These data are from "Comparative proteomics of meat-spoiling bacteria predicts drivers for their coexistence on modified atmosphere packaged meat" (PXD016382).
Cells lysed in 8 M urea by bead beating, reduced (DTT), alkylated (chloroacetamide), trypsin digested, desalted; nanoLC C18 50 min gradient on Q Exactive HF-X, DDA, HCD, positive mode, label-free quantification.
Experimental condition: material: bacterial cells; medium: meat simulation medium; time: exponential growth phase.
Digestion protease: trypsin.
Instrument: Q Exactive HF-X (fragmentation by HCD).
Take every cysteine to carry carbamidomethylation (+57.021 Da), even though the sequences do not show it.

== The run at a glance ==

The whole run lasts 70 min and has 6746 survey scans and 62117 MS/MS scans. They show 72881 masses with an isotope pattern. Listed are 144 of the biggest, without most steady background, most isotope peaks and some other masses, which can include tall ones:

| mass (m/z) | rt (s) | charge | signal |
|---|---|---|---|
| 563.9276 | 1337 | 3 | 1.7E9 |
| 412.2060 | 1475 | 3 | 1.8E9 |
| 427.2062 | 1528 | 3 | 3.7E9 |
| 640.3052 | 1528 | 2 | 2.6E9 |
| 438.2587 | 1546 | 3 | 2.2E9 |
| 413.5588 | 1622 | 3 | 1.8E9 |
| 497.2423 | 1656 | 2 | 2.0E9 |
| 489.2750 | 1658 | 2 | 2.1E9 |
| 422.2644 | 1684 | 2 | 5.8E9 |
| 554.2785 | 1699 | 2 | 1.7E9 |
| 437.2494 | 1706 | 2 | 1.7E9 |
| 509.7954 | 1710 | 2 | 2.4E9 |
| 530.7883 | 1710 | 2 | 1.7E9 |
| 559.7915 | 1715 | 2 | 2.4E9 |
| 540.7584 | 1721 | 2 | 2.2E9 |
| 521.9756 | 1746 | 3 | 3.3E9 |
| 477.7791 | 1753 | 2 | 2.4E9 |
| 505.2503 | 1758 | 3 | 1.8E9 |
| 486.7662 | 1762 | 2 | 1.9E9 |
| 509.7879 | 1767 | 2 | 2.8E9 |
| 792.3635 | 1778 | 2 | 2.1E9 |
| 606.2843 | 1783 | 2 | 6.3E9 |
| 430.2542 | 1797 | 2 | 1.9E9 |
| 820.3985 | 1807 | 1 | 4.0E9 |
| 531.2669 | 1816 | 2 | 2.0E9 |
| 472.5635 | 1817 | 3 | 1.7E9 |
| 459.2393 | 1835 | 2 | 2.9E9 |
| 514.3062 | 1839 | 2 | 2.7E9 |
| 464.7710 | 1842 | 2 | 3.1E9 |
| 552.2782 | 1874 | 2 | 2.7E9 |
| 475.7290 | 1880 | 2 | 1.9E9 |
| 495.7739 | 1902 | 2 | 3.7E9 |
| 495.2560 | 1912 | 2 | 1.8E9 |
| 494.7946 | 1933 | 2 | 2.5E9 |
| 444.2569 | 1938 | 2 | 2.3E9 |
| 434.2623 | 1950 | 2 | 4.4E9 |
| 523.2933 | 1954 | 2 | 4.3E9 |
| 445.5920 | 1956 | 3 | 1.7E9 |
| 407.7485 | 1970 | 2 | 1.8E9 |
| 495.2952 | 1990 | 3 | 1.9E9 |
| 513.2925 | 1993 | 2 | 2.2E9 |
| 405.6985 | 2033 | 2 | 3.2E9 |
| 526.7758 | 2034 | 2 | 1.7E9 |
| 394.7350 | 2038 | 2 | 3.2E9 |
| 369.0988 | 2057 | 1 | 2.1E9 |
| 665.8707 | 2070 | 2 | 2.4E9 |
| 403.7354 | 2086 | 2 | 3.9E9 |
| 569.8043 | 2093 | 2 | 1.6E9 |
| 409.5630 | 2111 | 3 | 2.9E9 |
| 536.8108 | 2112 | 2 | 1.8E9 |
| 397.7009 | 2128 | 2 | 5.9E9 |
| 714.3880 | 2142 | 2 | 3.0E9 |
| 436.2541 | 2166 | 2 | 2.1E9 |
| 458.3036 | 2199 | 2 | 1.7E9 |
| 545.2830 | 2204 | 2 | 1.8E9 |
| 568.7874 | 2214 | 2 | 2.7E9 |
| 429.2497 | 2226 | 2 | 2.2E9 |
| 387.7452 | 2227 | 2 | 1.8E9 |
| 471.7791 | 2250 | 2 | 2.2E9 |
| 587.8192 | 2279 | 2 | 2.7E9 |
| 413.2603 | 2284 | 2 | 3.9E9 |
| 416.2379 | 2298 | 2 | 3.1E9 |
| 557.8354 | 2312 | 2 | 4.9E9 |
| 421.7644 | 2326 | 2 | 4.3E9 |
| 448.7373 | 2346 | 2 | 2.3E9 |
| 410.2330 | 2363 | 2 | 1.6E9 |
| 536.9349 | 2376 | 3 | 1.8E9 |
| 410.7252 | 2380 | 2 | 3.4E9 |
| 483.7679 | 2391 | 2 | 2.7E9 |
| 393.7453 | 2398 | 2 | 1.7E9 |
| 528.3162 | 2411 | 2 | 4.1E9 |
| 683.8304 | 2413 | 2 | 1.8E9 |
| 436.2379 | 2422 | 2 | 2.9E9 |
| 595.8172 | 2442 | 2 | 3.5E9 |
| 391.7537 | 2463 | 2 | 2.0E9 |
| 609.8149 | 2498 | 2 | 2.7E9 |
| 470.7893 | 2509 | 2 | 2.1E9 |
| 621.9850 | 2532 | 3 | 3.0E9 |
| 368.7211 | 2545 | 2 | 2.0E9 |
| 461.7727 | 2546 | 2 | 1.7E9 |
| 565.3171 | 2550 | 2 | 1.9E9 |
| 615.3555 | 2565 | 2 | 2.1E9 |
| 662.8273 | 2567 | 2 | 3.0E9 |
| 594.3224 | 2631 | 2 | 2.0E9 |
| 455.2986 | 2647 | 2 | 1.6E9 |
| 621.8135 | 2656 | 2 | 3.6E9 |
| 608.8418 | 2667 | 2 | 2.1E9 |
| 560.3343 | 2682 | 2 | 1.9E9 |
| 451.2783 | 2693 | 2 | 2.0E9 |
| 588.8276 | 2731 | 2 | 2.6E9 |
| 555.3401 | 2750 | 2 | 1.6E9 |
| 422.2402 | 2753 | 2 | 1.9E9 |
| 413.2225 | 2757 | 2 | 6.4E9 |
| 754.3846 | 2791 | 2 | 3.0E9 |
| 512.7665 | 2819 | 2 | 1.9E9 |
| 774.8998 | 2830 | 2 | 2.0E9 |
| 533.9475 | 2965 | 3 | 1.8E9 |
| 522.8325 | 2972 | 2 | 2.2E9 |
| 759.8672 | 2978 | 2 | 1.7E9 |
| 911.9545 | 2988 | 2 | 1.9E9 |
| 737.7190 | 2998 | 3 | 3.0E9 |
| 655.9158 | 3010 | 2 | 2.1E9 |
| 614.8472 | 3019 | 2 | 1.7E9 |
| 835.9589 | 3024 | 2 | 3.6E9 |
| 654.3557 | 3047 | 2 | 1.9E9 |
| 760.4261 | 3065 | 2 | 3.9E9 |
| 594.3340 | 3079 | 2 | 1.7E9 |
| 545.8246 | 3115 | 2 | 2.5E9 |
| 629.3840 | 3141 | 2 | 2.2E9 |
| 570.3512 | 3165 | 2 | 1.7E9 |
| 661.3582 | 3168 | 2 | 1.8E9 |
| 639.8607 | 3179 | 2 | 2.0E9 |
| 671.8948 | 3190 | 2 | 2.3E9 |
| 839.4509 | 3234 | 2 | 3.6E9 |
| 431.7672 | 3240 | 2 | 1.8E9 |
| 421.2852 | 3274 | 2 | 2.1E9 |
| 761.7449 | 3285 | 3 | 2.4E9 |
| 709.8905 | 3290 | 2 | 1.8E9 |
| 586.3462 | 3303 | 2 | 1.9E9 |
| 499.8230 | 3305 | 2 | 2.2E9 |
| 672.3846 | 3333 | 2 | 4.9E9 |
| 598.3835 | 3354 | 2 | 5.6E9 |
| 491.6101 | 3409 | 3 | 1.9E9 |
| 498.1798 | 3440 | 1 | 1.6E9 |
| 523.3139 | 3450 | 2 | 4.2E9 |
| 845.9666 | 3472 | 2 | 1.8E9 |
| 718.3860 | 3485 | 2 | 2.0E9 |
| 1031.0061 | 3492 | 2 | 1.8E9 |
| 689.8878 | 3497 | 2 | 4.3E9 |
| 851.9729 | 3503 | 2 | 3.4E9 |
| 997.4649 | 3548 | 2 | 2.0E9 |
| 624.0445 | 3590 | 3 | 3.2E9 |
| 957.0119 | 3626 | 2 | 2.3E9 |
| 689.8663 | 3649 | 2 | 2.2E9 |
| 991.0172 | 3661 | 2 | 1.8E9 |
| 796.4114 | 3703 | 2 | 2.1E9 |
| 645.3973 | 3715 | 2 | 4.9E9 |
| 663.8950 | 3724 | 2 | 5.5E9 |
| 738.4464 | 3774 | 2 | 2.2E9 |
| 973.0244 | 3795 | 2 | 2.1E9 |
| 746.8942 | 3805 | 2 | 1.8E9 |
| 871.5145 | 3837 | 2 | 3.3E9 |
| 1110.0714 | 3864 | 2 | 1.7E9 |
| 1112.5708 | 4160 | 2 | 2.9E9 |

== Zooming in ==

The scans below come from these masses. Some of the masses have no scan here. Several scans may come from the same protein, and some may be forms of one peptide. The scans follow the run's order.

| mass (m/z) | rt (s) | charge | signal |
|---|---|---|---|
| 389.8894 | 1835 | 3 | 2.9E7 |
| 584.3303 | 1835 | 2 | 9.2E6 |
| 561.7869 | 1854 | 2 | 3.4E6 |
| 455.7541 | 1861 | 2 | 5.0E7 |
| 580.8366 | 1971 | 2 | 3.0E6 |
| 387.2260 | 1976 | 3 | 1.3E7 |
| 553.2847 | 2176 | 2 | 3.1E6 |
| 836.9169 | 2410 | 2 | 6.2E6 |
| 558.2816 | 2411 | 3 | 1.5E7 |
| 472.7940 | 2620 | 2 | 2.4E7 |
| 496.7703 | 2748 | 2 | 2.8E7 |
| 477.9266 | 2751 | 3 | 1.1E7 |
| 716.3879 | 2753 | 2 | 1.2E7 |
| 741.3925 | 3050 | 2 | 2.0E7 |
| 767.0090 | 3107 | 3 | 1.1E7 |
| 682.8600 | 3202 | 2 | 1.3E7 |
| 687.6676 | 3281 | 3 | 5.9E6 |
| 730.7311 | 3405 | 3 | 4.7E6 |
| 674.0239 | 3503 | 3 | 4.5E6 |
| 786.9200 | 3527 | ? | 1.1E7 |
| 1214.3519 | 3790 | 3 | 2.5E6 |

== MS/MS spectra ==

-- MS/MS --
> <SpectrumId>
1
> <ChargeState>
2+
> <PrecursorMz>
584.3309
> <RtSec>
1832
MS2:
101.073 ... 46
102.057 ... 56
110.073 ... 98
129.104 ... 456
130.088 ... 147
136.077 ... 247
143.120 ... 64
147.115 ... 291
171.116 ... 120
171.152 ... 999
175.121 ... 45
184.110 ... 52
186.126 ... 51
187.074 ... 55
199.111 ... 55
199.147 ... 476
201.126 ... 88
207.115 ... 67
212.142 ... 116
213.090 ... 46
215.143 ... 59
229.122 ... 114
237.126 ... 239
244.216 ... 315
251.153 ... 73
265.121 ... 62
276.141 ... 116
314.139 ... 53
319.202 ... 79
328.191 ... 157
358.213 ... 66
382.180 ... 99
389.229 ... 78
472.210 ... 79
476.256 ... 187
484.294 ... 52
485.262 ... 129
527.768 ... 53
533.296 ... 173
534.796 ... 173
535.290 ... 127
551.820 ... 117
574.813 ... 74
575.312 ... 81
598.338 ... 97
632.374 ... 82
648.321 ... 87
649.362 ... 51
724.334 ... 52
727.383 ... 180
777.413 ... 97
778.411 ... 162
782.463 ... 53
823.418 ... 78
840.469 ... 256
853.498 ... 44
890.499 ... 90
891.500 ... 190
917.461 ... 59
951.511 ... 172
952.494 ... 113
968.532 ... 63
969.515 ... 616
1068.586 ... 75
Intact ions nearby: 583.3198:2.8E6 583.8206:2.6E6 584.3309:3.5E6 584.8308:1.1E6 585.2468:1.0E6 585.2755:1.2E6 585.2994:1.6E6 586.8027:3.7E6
Assignments:
147.115,y1 +K
484.294,y4 +HTV
598.338,y5 +N
727.383,y6 +E
840.469,y7 +L
969.515,y8 +E
485.262,y8(2+)
1068.586,y9 +V
534.796,y9(2+)
199.147,b2 +VV
328.191,b3 +E
129.104,y1-H2O
130.088,y1-NH3
951.511,y8-H2O
952.494,y8-NH3
476.256,y8-H2O(2+)
171.152,a2
201.126,int TV
229.122,int VE
102.057,immonium E
110.073,immonium H
Likeliest peptide: VVELENHTVK
ID confidence: firm, 99%
Protein: HlyC/CorC family transporter (CKN69_04775, A0A5F0N2G5)
Looks chimeric with: M[Oxidation]KIEITDTAK [z=2] - b2 276.141, y3 319.202, b3 389.229, y7 777.413, y8 890.499

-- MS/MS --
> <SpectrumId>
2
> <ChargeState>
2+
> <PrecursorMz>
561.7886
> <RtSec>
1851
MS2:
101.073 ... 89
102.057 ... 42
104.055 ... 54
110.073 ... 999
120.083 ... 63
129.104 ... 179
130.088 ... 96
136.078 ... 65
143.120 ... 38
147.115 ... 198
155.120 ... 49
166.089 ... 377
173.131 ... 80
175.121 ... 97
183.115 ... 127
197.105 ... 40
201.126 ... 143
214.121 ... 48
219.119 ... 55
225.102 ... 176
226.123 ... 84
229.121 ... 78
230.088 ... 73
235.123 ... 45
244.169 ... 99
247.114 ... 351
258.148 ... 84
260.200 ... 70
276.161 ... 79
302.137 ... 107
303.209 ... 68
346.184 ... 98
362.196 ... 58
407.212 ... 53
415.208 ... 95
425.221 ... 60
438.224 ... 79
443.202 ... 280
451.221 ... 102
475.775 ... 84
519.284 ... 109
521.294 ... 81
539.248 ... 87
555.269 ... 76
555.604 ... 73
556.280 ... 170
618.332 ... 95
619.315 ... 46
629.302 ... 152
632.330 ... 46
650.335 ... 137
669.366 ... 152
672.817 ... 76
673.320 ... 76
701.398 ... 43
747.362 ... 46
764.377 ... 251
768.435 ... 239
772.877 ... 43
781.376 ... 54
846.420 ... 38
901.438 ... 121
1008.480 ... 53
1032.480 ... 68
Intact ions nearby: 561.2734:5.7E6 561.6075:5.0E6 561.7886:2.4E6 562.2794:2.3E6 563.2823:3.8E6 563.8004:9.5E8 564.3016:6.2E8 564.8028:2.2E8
Assignments:
147.115,y1 +K
519.284,y5
1008.480,y9
229.121,b2 +LD
130.088,y1-NH3
747.362,y7-H2O
438.224,y8-H2O(2+)
201.126,a2
104.055,immonium M
Likeliest peptide: LDQM[Oxidation]VTDGVK selected as M+1
ID confidence: tentative, 60%
Close rivals: other - tentative, 40%
Protein: HlyC/CorC family transporter (CKN69_04775, A0A5F0N2G5), if the peptide is right

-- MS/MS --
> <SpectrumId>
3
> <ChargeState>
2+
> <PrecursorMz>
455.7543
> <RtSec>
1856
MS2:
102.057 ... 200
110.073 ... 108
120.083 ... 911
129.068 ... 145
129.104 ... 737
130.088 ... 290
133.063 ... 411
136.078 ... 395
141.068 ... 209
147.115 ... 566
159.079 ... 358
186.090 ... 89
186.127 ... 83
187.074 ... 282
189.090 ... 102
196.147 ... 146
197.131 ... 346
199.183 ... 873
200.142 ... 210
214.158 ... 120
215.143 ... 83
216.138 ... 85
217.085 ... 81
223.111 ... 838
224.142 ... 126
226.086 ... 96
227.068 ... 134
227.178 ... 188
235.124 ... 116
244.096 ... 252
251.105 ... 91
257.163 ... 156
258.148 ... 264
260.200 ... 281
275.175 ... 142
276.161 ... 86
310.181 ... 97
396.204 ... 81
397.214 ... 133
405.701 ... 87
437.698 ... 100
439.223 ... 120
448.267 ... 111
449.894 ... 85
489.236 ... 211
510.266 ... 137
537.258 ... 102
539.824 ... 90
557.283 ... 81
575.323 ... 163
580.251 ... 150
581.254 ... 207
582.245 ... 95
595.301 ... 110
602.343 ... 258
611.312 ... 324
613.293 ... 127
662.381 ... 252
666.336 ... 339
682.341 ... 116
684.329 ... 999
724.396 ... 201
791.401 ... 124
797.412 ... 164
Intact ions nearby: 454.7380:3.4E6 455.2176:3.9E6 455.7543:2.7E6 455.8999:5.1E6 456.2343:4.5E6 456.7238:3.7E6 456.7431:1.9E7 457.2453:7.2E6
Assignments:
147.115,y1 +K
310.181,y2 +Y
397.214,y3 +S
613.293,y5 +SE
684.329,y6 +A
797.412,y7 +I
227.178,b2 +LI
129.104,y1-H2O
130.088,y1-NH3
199.183,a2
102.057,immonium E
136.078,immonium Y
Likeliest peptide: LIASESYK
ID confidence: firm, 99%
Protein: HlyC/CorC family transporter (CKN69_04775, A0A5F0N2G5)
Looks chimeric with: GEITAYEK [z=2] - b2 187.074, y2 276.161, y3 439.223, y4 510.266, y5 611.312, y6 724.396

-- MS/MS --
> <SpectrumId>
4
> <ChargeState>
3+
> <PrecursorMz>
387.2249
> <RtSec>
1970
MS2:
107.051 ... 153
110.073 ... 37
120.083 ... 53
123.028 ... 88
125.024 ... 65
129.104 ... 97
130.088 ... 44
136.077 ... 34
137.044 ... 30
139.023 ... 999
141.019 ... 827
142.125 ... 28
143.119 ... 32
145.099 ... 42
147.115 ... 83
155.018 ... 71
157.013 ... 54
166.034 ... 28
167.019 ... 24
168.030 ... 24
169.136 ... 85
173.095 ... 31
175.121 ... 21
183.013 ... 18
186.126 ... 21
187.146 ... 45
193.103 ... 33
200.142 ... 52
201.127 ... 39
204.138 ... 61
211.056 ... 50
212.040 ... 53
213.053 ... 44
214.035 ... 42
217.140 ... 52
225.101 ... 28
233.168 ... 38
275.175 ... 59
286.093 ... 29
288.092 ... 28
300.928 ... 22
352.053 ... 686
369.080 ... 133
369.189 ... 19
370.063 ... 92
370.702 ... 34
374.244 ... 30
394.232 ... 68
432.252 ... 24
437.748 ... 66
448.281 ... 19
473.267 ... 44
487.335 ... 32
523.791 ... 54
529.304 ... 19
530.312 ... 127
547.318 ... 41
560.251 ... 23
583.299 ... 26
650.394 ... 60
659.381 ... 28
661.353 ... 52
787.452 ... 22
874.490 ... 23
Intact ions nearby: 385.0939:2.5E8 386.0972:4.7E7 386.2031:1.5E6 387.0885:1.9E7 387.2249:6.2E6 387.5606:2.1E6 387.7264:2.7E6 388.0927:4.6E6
Assignments:
147.115,y1 +K
204.138,y2 +G
275.175,y3 +A
374.244,y4 +V
650.394,y6 +YI
787.452,y7 +H
394.232,y7(2+)
874.490,y8 +S
437.748,y8(2+)
473.267,y9(2+) +A
523.791,y10(2+) +T
129.104,y1-H2O
130.088,y1-NH3
186.126,y2-H2O
187.146,a2
110.073,immonium H
136.077,immonium Y
Likeliest peptide: ITASHYIVAGK
ID confidence: good, 90%
Protein: HlyC/CorC family transporter (CKN69_04775, A0A5F0N2G5)

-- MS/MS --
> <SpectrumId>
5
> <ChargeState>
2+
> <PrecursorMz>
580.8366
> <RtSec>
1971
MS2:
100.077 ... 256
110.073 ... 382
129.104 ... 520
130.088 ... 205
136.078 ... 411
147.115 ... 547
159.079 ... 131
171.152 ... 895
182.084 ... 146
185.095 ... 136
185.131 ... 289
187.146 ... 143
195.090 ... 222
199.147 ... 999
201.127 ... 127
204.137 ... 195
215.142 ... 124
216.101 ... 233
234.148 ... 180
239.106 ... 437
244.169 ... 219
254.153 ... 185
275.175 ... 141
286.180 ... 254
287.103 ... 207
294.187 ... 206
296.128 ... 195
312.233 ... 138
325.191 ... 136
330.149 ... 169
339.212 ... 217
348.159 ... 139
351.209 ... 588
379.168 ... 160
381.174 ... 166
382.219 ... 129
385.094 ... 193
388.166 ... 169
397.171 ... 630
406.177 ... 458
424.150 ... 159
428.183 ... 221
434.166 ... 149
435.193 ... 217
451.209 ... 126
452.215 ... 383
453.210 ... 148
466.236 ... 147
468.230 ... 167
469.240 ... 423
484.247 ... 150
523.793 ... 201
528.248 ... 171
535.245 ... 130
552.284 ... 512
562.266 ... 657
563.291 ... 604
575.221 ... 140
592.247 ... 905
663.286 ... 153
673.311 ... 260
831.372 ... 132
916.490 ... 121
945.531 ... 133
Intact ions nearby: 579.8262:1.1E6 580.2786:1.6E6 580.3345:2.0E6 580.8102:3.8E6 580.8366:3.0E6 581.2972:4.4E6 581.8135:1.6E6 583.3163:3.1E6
Assignments:
147.115,y1 +K
204.137,y2 +G
275.175,y3 +A
244.169,y5(2+) +IV
945.531,y9
523.793,y10(2+) +T
215.142,b2 +IT
286.180,b3 +A
129.104,y1-H2O
130.088,y1-NH3
187.146,a2
110.073,immonium H
136.078,immonium Y
Likeliest peptide: ITASHYIVAGK selected as M+1
ID confidence: good, 85%
Close rivals: other - speculative, 15%
Protein: HlyC/CorC family transporter (CKN69_04775, A0A5F0N2G5)

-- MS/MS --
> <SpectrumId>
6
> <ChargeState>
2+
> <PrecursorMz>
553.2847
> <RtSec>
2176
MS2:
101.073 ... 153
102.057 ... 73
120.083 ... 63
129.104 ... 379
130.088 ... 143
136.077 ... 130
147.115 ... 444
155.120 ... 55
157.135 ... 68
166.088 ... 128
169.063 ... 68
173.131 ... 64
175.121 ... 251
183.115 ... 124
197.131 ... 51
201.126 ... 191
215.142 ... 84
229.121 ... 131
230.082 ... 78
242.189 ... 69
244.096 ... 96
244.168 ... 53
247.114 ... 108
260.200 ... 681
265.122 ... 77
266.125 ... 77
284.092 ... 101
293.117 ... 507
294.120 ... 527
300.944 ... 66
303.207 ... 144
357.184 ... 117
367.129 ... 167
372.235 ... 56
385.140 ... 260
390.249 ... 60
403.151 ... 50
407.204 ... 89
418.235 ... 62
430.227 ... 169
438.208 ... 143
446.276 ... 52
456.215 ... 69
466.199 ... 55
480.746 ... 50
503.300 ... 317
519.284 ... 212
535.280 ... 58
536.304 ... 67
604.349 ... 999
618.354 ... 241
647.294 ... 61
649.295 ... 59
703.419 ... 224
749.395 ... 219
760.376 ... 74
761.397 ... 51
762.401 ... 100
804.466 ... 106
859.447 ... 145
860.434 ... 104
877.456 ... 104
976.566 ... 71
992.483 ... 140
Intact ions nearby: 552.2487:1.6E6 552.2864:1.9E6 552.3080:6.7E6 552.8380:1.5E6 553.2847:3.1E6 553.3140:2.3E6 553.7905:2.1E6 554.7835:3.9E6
Assignments:
147.115,y1 +K
303.207,y3 +GV
418.235,y4 +D
519.284,y5 +T
618.354,y6 +V
749.395,y7 +M
877.456,y8 +Q
992.483,y9 +D
229.121,b2 +LD
357.184,b3 +Q
129.104,y1-H2O
130.088,y1-NH3
859.447,y8-H2O
860.434,y8-NH3
430.227,y8-H2O(2+)
201.126,a2
101.073,immonium Q
Likeliest peptide: LDQMVTDGVK
ID confidence: good, 90%
Protein: HlyC/CorC family transporter (CKN69_04775, A0A5F0N2G5)

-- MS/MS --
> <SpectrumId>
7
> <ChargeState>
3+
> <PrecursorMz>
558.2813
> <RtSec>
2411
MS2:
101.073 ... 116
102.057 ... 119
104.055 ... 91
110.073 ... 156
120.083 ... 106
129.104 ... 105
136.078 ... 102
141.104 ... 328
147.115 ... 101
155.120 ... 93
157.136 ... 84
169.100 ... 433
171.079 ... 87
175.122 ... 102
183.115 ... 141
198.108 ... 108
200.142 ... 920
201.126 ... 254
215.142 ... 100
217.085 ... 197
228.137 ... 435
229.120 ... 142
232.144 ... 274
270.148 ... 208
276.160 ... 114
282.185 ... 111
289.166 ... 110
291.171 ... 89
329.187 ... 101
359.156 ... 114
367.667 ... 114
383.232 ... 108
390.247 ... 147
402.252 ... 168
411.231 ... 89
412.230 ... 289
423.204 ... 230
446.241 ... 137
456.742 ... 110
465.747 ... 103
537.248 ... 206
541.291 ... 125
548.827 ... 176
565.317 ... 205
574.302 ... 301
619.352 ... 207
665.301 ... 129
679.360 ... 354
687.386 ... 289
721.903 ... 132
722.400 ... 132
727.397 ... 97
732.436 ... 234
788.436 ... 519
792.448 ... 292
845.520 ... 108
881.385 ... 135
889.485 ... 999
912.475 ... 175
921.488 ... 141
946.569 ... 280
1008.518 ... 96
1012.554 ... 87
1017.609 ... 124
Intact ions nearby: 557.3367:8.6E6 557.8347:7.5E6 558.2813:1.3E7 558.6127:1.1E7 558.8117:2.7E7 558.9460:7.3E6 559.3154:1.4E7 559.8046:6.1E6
Assignments:
175.122,y1 +R
289.166,y2 +N
402.252,y3 +L
565.317,y4 +Y
679.360,y5 +N
792.448,y6 +L
921.488,y7 +E
1008.518,y8 +S
423.204,b4
537.248,b5 +N
665.301,b6 +Q
881.385,b8 +SE
367.667,b7-H2O(2+)
101.073,immonium Q
102.057,immonium E
110.073,immonium H
136.078,immonium Y
Likeliest peptide: HGDINQSELNYLNR
ID confidence: firm, 99%
Protein: HlyC/CorC family transporter (CKN69_04775, A0A5F0N2G5)
Looks chimeric with: NLTTLQVDGR [z=2] - b2 228.137, y2 232.144, b3 329.187, y4 446.241, y5 574.302, y6 687.386, y7 788.436, y8 889.485

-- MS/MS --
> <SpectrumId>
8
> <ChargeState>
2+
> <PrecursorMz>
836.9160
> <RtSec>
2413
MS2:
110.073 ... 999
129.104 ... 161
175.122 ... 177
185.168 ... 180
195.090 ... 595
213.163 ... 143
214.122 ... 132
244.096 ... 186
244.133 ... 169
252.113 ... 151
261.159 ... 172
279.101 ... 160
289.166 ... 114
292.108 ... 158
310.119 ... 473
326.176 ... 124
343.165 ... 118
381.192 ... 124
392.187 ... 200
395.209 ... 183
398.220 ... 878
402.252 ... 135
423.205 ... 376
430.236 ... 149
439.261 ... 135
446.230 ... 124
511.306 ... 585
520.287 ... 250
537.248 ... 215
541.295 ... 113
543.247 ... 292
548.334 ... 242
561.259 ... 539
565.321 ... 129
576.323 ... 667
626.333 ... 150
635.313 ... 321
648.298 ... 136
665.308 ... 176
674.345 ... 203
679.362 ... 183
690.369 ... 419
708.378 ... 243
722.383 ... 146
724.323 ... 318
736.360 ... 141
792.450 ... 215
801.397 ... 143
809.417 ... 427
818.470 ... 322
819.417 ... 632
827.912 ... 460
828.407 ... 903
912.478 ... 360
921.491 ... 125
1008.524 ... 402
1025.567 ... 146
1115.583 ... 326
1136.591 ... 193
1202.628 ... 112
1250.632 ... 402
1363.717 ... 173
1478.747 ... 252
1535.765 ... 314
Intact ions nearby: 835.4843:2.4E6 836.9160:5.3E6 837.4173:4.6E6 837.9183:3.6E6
The same neutral mass as scan 7, at another charge and at about the same time. The peaks in common include scan 7's y1, y2, y3, y4, y5, y6, y7 and y8.
Assignments:
175.122,y1 +R
289.166,y2 +N
402.252,y3 +L
565.321,y4 +Y
679.362,y5 +N
792.450,y6 +L
921.491,y7 +E
1008.524,y8 +S
1136.591,y9 +Q
1250.632,y10 +N
1363.717,y11 +I
1478.747,y12 +D
1535.765,y13 +G
195.090,b2 +HG
310.119,b3 +D
423.205,b4 +I
537.248,b5 +N
665.308,b6 +Q
292.108,b3-H2O
395.209,a4
827.912,precursor-H2O(2+)
828.407,precursor-NH3(2+)
343.165,int DIN
110.073,immonium H
Likeliest peptide: HGDINQSELNYLNR
ID confidence: firm, 99%
Protein: HlyC/CorC family transporter (CKN69_04775, A0A5F0N2G5)

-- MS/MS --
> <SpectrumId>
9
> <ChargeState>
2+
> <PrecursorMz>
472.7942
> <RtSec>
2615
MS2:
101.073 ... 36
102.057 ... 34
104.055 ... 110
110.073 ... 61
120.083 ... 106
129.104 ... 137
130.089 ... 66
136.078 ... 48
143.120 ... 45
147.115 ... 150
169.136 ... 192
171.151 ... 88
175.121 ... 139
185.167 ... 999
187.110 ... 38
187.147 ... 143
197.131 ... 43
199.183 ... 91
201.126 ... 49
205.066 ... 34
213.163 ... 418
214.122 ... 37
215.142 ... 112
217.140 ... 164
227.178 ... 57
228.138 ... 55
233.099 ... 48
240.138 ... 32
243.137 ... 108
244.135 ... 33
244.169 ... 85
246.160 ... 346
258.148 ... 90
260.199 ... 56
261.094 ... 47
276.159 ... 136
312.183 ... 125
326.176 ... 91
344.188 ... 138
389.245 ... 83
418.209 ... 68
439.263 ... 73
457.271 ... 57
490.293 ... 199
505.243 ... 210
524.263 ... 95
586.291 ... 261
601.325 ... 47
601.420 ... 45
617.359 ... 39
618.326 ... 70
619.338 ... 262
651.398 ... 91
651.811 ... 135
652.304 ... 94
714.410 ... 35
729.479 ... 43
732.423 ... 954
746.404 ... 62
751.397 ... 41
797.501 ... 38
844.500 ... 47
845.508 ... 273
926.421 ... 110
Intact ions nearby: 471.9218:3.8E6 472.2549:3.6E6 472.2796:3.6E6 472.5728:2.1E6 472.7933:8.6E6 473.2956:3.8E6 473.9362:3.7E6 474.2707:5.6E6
Assignments:
147.115,y1 +K
276.159,y2 +E
389.245,y3 +I
490.293,y4 +T
619.338,y5 +E
732.423,y6 +L
845.508,y7 +L
213.163,b2 +VL
129.104,y1-H2O
130.089,y1-NH3
258.148,y2-H2O
601.325,y5-H2O
714.410,y6-H2O
185.167,a2
187.147,int TI-CO
197.131,int TI-H2O
199.183,int LL-CO
215.142,int TI
227.178,int LL
243.137,int LE
326.176,int LET-H2O
344.188,int LET
457.271,int LLET
102.057,immonium E
Likeliest peptide: VLLETIEK
ID confidence: firm, 99%
Protein: HlyC/CorC family transporter (CKN69_04775, A0A5F0N2G5)

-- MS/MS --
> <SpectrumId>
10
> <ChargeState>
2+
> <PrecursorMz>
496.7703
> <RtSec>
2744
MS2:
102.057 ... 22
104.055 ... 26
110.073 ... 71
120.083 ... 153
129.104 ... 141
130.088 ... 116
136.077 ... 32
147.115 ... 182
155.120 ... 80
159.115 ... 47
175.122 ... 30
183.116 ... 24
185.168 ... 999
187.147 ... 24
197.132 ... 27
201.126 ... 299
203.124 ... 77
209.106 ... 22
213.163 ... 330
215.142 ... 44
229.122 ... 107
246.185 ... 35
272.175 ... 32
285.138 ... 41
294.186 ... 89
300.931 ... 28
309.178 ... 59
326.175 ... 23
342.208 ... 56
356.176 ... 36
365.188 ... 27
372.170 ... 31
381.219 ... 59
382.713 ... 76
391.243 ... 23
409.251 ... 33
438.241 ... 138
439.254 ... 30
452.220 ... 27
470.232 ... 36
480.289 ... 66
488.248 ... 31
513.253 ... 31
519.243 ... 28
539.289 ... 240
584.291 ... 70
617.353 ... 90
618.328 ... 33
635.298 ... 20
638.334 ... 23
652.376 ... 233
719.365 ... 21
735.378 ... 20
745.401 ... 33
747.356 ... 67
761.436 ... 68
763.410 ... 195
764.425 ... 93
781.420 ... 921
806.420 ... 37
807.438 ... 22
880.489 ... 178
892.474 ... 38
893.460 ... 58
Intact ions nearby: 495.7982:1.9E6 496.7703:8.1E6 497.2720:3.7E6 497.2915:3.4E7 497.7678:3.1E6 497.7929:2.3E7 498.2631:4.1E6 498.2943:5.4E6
Assignments:
147.115,y1 +K
246.185,y2 +V
409.251,y3 +Y
480.289,y4 +A
617.353,y5 +H
309.178,y5(2+)
764.425,y6 +F
382.713,y6(2+)
439.254,y7(2+) +L
229.122,b2 +DL
513.253,b4 +FH
584.291,b5 +A
747.356,b6 +Y
129.104,y1-H2O
130.088,y1-NH3
201.126,a2
719.365,a6
356.176,int FHA
372.170,int HAY
519.243,int FHAY
110.073,immonium H
120.083,immonium F
136.077,immonium Y
Likeliest peptide: DLFHAYVK
ID confidence: firm, 99%
Protein: HlyC/CorC family transporter (CKN69_04775, A0A5F0N2G5)
Looks chimeric with: LVELTGSFK [z=2] - b2 213.163, y2 294.186, b3 342.208, y3 381.219, y4 438.241, y5 539.289, y6 652.376, y7 781.420, y8 880.489

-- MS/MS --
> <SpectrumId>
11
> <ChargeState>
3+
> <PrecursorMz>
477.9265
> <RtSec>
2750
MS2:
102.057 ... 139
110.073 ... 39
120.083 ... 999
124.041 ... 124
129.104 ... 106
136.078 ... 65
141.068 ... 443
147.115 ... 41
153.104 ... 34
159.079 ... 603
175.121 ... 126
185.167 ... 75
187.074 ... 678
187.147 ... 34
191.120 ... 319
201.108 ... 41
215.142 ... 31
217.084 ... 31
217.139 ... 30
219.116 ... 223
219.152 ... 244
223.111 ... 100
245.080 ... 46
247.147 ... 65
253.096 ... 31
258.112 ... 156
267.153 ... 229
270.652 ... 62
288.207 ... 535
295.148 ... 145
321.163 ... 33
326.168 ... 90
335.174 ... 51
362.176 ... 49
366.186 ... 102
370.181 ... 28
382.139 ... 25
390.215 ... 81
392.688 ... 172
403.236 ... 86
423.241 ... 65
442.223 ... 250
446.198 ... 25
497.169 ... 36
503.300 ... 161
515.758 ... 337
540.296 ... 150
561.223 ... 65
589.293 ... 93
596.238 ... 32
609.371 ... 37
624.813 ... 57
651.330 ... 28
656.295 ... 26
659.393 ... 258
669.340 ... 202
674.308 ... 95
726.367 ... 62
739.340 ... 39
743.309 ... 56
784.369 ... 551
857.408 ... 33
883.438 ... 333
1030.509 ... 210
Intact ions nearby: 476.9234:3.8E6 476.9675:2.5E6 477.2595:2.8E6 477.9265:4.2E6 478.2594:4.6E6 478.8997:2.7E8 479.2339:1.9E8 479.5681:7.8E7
Assignments:
175.121,y1 +R
390.215,y3 +NT
503.300,y4 +L
659.393,y6 +GV
446.198,b4
561.223,b5 +D
674.308,b6 +I
656.295,b6-H2O
Likeliest peptide: DSKDDIVGVLNTR
ID confidence: good, 90%
Protein: HlyC/CorC family transporter (CKN69_04775, A0A5F0N2G5)
Looks chimeric with: GEAFFVDEHDLR [z=3] - b2 187.074, b3 258.112, y2 288.207, y3 403.236, y4 540.296, y5 669.340, y6 784.369, y7 883.438, y8 1030.509

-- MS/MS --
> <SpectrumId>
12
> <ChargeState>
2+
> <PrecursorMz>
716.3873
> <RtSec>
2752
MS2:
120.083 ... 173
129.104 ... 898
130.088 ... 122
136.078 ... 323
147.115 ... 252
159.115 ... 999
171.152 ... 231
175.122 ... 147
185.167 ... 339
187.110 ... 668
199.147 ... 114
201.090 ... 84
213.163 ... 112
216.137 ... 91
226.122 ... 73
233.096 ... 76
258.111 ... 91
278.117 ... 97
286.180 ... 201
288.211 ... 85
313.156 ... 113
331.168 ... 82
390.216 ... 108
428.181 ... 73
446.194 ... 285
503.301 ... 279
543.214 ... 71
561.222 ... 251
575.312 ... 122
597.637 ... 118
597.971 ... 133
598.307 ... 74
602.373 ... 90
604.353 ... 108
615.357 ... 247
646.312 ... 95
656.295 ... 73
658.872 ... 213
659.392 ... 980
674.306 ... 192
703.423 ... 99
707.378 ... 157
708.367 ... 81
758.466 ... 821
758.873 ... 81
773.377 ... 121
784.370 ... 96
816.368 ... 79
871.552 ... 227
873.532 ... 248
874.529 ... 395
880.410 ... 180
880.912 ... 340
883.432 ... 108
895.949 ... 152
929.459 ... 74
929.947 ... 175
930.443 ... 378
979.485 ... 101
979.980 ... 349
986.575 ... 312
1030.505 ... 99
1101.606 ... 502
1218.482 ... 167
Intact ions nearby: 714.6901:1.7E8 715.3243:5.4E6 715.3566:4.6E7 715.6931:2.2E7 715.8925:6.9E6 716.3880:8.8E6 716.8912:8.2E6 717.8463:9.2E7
The same neutral mass as scan 11, at another charge and at about the same time. The peaks in common include scan 11's b4, b5, b6, y1, y3, y4 and y6.
Assignments:
175.122,y1 +R
390.216,y3 +NT
503.301,y4 +L
602.373,y5 +V
659.392,y6 +G
758.466,y7 +V
871.552,y8 +I
986.575,y9 +D
1101.606,y10 +D
615.357,y11(2+) +K
658.872,y12(2+) +S
331.168,b3 +DSK
446.194,b4 +D
561.222,b5 +D
674.306,b6 +I
773.377,b7 +V
929.459,b9 +GV
313.156,b3-H2O
428.181,b4-H2O
543.214,b5-H2O
656.295,b6-H2O
646.312,a6
707.378,precursor-H2O(2+)
Likeliest peptide: DSKDDIVGVLNTR
ID confidence: firm, 99%
Protein: HlyC/CorC family transporter (CKN69_04775, A0A5F0N2G5)

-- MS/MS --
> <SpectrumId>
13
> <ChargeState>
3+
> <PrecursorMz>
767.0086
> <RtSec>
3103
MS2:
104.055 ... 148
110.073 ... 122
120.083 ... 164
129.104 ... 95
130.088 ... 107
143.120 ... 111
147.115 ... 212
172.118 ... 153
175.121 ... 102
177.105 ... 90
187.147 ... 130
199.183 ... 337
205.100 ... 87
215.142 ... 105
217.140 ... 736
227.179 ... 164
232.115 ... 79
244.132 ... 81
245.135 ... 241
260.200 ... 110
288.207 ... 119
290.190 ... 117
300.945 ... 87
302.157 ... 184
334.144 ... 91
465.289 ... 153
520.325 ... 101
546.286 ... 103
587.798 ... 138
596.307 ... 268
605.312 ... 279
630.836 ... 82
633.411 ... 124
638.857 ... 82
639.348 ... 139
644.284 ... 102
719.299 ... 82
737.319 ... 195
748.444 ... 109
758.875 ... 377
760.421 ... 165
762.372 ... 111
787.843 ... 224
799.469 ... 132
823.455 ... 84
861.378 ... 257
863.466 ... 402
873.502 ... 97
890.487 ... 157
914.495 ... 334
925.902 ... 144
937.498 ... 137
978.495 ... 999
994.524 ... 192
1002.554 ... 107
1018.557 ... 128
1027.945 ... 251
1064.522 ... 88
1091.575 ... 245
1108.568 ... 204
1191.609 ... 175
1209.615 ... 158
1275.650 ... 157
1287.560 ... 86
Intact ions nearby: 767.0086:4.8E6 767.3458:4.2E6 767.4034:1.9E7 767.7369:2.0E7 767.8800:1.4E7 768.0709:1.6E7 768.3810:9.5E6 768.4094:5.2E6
Assignments:
175.121,y1 +R
288.207,y2 +L
762.372,y6
1287.560,y11
644.284,y11(2+)
737.319,y13(2+) +GE
787.843,y14(2+) +T
861.378,y15(2+) +F
925.902,y16(2+) +E
1027.945,y18(2+) +GF
245.135,b2 +ML
302.157,b3 +G
217.140,a2
334.144,int GFE
104.055,immonium M
110.073,immonium H
120.083,immonium F
Likeliest peptide: MLGFEFTGEGDESHSEEELR
ID confidence: firm, 99%
Protein: HlyC/CorC family transporter (CKN69_04775, A0A5F0N2G5)

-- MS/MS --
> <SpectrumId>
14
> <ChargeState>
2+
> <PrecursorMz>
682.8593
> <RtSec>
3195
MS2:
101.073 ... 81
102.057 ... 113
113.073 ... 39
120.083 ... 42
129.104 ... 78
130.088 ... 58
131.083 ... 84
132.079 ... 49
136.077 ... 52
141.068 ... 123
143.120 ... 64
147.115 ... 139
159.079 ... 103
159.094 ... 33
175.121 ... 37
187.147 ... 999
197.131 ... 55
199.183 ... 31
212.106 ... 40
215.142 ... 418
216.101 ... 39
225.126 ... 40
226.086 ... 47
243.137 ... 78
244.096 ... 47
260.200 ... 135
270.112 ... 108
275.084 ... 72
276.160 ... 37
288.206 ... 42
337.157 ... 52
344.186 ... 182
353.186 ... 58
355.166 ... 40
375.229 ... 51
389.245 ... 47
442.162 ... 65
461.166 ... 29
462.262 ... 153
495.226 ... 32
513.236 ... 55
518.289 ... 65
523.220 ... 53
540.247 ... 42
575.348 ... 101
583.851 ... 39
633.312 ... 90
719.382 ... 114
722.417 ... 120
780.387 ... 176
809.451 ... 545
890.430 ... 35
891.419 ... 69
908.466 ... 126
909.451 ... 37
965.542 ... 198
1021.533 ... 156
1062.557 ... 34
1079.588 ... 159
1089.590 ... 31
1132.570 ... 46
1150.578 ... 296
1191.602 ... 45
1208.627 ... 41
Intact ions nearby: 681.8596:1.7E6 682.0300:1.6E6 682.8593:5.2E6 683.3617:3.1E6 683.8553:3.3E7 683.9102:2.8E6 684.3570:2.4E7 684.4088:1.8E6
Assignments:
147.115,y1 +K
276.160,y2 +E
389.245,y3 +L
518.289,y4 +E
633.312,y5 +D
780.387,y6 +F
1021.533,y8 +LQ
1150.578,y9 +E
215.142,b2 +TI
344.186,b3 +E
129.104,y1-H2O
130.088,y1-NH3
890.430,y7-H2O
891.419,y7-NH3
1132.570,y9-H2O
197.131,b2-H2O
187.147,a2
225.126,int IE-H2O
243.137,int IE
101.073,immonium Q
102.057,immonium E
120.083,immonium F
Likeliest peptide: TIELQFDELEK
ID confidence: firm, 99%
Protein: HlyC/CorC family transporter (CKN69_04775, A0A5F0N2G5)
Looks chimeric with: GTENGVSFLSDLK [z=2] - b2 159.079, y2 260.200, y3 375.229, y4 462.262, y5 575.348, y6 722.417, y7 809.451, y9 965.542, y10 1079.588, y11 1208.627

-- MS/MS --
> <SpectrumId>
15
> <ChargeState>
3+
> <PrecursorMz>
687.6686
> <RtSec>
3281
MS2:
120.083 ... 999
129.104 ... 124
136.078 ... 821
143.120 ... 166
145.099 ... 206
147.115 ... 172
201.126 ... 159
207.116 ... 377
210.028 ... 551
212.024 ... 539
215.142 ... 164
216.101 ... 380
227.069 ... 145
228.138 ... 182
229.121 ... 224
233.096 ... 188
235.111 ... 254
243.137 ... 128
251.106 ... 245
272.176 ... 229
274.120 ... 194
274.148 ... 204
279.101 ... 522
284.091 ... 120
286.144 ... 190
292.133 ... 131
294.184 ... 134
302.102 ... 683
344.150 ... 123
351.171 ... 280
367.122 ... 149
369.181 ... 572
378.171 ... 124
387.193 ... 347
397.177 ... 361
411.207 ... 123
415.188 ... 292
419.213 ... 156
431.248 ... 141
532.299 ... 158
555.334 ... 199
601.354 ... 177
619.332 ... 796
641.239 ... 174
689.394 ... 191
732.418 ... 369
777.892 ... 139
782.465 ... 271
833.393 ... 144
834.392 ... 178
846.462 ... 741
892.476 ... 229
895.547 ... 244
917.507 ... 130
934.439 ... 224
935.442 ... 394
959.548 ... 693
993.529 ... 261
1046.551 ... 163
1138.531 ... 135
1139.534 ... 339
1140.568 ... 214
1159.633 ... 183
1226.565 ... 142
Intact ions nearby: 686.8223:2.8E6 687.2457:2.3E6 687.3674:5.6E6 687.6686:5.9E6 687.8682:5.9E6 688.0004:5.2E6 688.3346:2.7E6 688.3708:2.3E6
Assignments:
147.115,y1 +K
294.184,y2 +F
431.248,y3 +H
601.354,y5 +GL
892.476,y7 +YQ
993.529,y8 +T
777.892,y13(2+)
279.101,b2 +YD
378.171,b3 +V
129.104,y1-H2O
251.106,a2
286.144,int IGD
344.150,int DVE
120.083,immonium F
136.078,immonium Y
Likeliest peptide: YDVEIGDEFTYQGLHFK
ID confidence: firm, 99%
Protein: HlyC/CorC family transporter (CKN69_04775, A0A5F0N2G5)
Looks chimeric with: EDGILNISLM[Oxidation]PR [z=2] - y2 272.176, b3 302.102, b4 415.188, y3 419.213, y4 532.299, y5 619.332, y6 732.418, y7 846.462, y8 959.548

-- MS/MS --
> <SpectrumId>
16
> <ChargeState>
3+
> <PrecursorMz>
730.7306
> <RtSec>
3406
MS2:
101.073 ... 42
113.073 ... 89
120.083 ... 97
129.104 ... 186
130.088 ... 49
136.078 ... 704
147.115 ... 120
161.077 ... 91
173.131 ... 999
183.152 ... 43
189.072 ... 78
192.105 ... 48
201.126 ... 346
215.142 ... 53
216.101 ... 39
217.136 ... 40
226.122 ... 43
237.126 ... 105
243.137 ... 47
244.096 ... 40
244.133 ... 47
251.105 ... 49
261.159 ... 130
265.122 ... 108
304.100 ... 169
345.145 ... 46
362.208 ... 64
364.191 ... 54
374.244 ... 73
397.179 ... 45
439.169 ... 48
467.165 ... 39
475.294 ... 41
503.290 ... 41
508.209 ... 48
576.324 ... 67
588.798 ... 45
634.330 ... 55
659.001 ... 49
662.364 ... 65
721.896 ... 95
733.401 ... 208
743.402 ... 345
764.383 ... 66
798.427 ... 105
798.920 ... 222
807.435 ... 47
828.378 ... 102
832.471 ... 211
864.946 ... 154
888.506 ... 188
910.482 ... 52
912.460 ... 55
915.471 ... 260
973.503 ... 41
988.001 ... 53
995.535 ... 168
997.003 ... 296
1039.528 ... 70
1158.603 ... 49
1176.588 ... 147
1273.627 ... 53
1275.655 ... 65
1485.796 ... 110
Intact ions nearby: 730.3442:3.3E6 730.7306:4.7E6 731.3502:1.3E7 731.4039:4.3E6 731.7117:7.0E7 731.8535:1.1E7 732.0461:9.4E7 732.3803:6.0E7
Assignments:
147.115,y1 +K
362.208,y3 +SQ
475.294,y4 +L
888.506,y8
973.503,b9
129.104,y1-H2O
130.088,y1-NH3
101.073,immonium Q
Likeliest peptide: VKIDDESSVNTIGGWILSQK selected as M+1
ID confidence: good, 85%
Close rivals: other - speculative, 15%
Protein: HlyC/CorC family transporter (CKN69_04775, A0A5F0N2G5)

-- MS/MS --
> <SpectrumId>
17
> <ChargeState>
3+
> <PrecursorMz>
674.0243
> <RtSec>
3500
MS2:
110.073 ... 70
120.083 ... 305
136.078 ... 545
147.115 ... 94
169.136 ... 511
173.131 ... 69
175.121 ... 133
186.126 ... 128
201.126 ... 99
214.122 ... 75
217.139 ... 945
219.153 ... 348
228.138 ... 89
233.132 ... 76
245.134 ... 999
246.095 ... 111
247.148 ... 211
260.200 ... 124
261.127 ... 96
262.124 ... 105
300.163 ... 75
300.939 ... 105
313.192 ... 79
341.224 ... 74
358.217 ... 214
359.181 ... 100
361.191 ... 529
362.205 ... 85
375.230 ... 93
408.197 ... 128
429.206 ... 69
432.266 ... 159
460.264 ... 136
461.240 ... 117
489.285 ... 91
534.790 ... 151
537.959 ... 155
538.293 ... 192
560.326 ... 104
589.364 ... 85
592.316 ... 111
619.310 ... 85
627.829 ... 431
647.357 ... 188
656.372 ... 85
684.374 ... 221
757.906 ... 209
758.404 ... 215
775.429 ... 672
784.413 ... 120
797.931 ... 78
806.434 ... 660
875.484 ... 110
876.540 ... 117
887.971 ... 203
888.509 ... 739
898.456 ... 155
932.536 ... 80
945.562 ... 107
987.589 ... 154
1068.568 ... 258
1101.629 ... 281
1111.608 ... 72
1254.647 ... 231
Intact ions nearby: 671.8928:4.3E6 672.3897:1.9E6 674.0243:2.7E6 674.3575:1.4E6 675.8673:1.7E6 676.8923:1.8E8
Assignments:
175.121,y1 +R
432.266,y4 +AVS
489.285,y5 +G
560.326,y6 +A
647.357,y7 +S
784.413,y8 +H
898.456,y9 +N
1068.568,y11 +GL
534.790,y11(2+)
1254.647,y12 +W
627.829,y12(2+)
684.374,y13(2+) +I
757.906,y14(2+) +F
806.434,y15(2+) +P
537.959,y15(3+)
887.971,y16(2+) +Y
592.316,y16(3+)
245.134,b2 +LM
408.197,b3 +Y
619.310,y12-NH3(2+)
797.931,y15-NH3(2+)
217.139,a2
228.138,int LN
233.132,int YP-CO
261.127,int YP
358.217,int PFI
110.073,immonium H
120.083,immonium F
136.078,immonium Y
538.293,y15(3+) 13C
758.404,y14(2+) 13C
Likeliest peptide: LMYPFIWGLNHSAGAVSR selected as M+1
ID confidence: firm, 99%
Protein: HlyC/CorC family transporter (CKN69_04775, A0A5F0N2G5)

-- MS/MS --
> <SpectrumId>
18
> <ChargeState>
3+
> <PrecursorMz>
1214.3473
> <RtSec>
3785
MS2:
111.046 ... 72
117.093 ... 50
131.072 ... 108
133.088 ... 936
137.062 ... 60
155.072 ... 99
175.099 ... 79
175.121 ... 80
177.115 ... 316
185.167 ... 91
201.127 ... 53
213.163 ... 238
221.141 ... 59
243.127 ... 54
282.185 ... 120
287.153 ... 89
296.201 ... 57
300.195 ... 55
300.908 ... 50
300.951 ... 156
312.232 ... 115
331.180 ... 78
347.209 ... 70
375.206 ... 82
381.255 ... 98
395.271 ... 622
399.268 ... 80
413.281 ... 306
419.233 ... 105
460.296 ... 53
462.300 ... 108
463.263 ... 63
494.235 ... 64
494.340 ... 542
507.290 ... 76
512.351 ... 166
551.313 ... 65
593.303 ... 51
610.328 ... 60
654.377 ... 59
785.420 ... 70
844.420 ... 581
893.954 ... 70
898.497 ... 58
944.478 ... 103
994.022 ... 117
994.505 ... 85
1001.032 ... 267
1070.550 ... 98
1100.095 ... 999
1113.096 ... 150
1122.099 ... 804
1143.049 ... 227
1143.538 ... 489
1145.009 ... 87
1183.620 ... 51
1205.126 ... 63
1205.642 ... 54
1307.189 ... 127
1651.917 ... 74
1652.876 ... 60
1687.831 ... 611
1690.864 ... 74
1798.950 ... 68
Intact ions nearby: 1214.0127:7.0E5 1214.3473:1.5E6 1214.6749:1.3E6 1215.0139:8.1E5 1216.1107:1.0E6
Assignments: none made
Likeliest peptide: unknown

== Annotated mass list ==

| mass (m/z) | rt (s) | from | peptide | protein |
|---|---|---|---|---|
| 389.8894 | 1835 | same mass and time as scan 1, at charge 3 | VVELENHTVK | HlyC/CorC family transporter (A0A5F0N2G5) |
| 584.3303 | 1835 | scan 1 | VVELENHTVK | HlyC/CorC family transporter (A0A5F0N2G5) |
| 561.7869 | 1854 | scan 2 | LDQM[Oxidation]VTDGVK selected as M+1 (uncertain) | HlyC/CorC family transporter (A0A5F0N2G5), if the peptide is right |
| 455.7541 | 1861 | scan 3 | LIASESYK | HlyC/CorC family transporter (A0A5F0N2G5) |
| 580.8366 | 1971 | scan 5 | ITASHYIVAGK selected as M+1 | HlyC/CorC family transporter (A0A5F0N2G5) |
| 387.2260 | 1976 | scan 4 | ITASHYIVAGK | HlyC/CorC family transporter (A0A5F0N2G5) |
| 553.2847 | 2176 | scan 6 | LDQMVTDGVK | HlyC/CorC family transporter (A0A5F0N2G5) |
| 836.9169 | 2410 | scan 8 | HGDINQSELNYLNR | HlyC/CorC family transporter (A0A5F0N2G5) |
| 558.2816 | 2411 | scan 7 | HGDINQSELNYLNR | HlyC/CorC family transporter (A0A5F0N2G5) |
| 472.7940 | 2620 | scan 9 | VLLETIEK | HlyC/CorC family transporter (A0A5F0N2G5) |
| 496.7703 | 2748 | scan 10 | DLFHAYVK | HlyC/CorC family transporter (A0A5F0N2G5) |
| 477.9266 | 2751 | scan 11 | DSKDDIVGVLNTR | HlyC/CorC family transporter (A0A5F0N2G5) |
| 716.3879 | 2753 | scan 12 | DSKDDIVGVLNTR | HlyC/CorC family transporter (A0A5F0N2G5) |
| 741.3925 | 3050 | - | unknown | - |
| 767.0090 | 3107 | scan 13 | MLGFEFTGEGDESHSEEELR | HlyC/CorC family transporter (A0A5F0N2G5) |
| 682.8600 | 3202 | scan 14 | TIELQFDELEK | HlyC/CorC family transporter (A0A5F0N2G5) |
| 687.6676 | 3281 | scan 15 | YDVEIGDEFTYQGLHFK | HlyC/CorC family transporter (A0A5F0N2G5) |
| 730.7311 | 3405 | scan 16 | VKIDDESSVNTIGGWILSQK selected as M+1 | HlyC/CorC family transporter (A0A5F0N2G5) |
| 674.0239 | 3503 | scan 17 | LMYPFIWGLNHSAGAVSR selected as M+1 | HlyC/CorC family transporter (A0A5F0N2G5) |
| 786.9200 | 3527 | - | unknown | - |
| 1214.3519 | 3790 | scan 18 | unknown | - |

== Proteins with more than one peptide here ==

- Scans 1, 3, 4, 5, 6, 7, 8, 9, 10, 11, 12, 13, 14, 15, 16 and 17: 13 peptides of HlyC/CorC family transporter (CKN69_04775, A0A5F0N2G5). These scans cover residues 35-44, 149-208, 256-276, 357-375 and 379-436 of its 436 residues. Scan 2 may belong here too.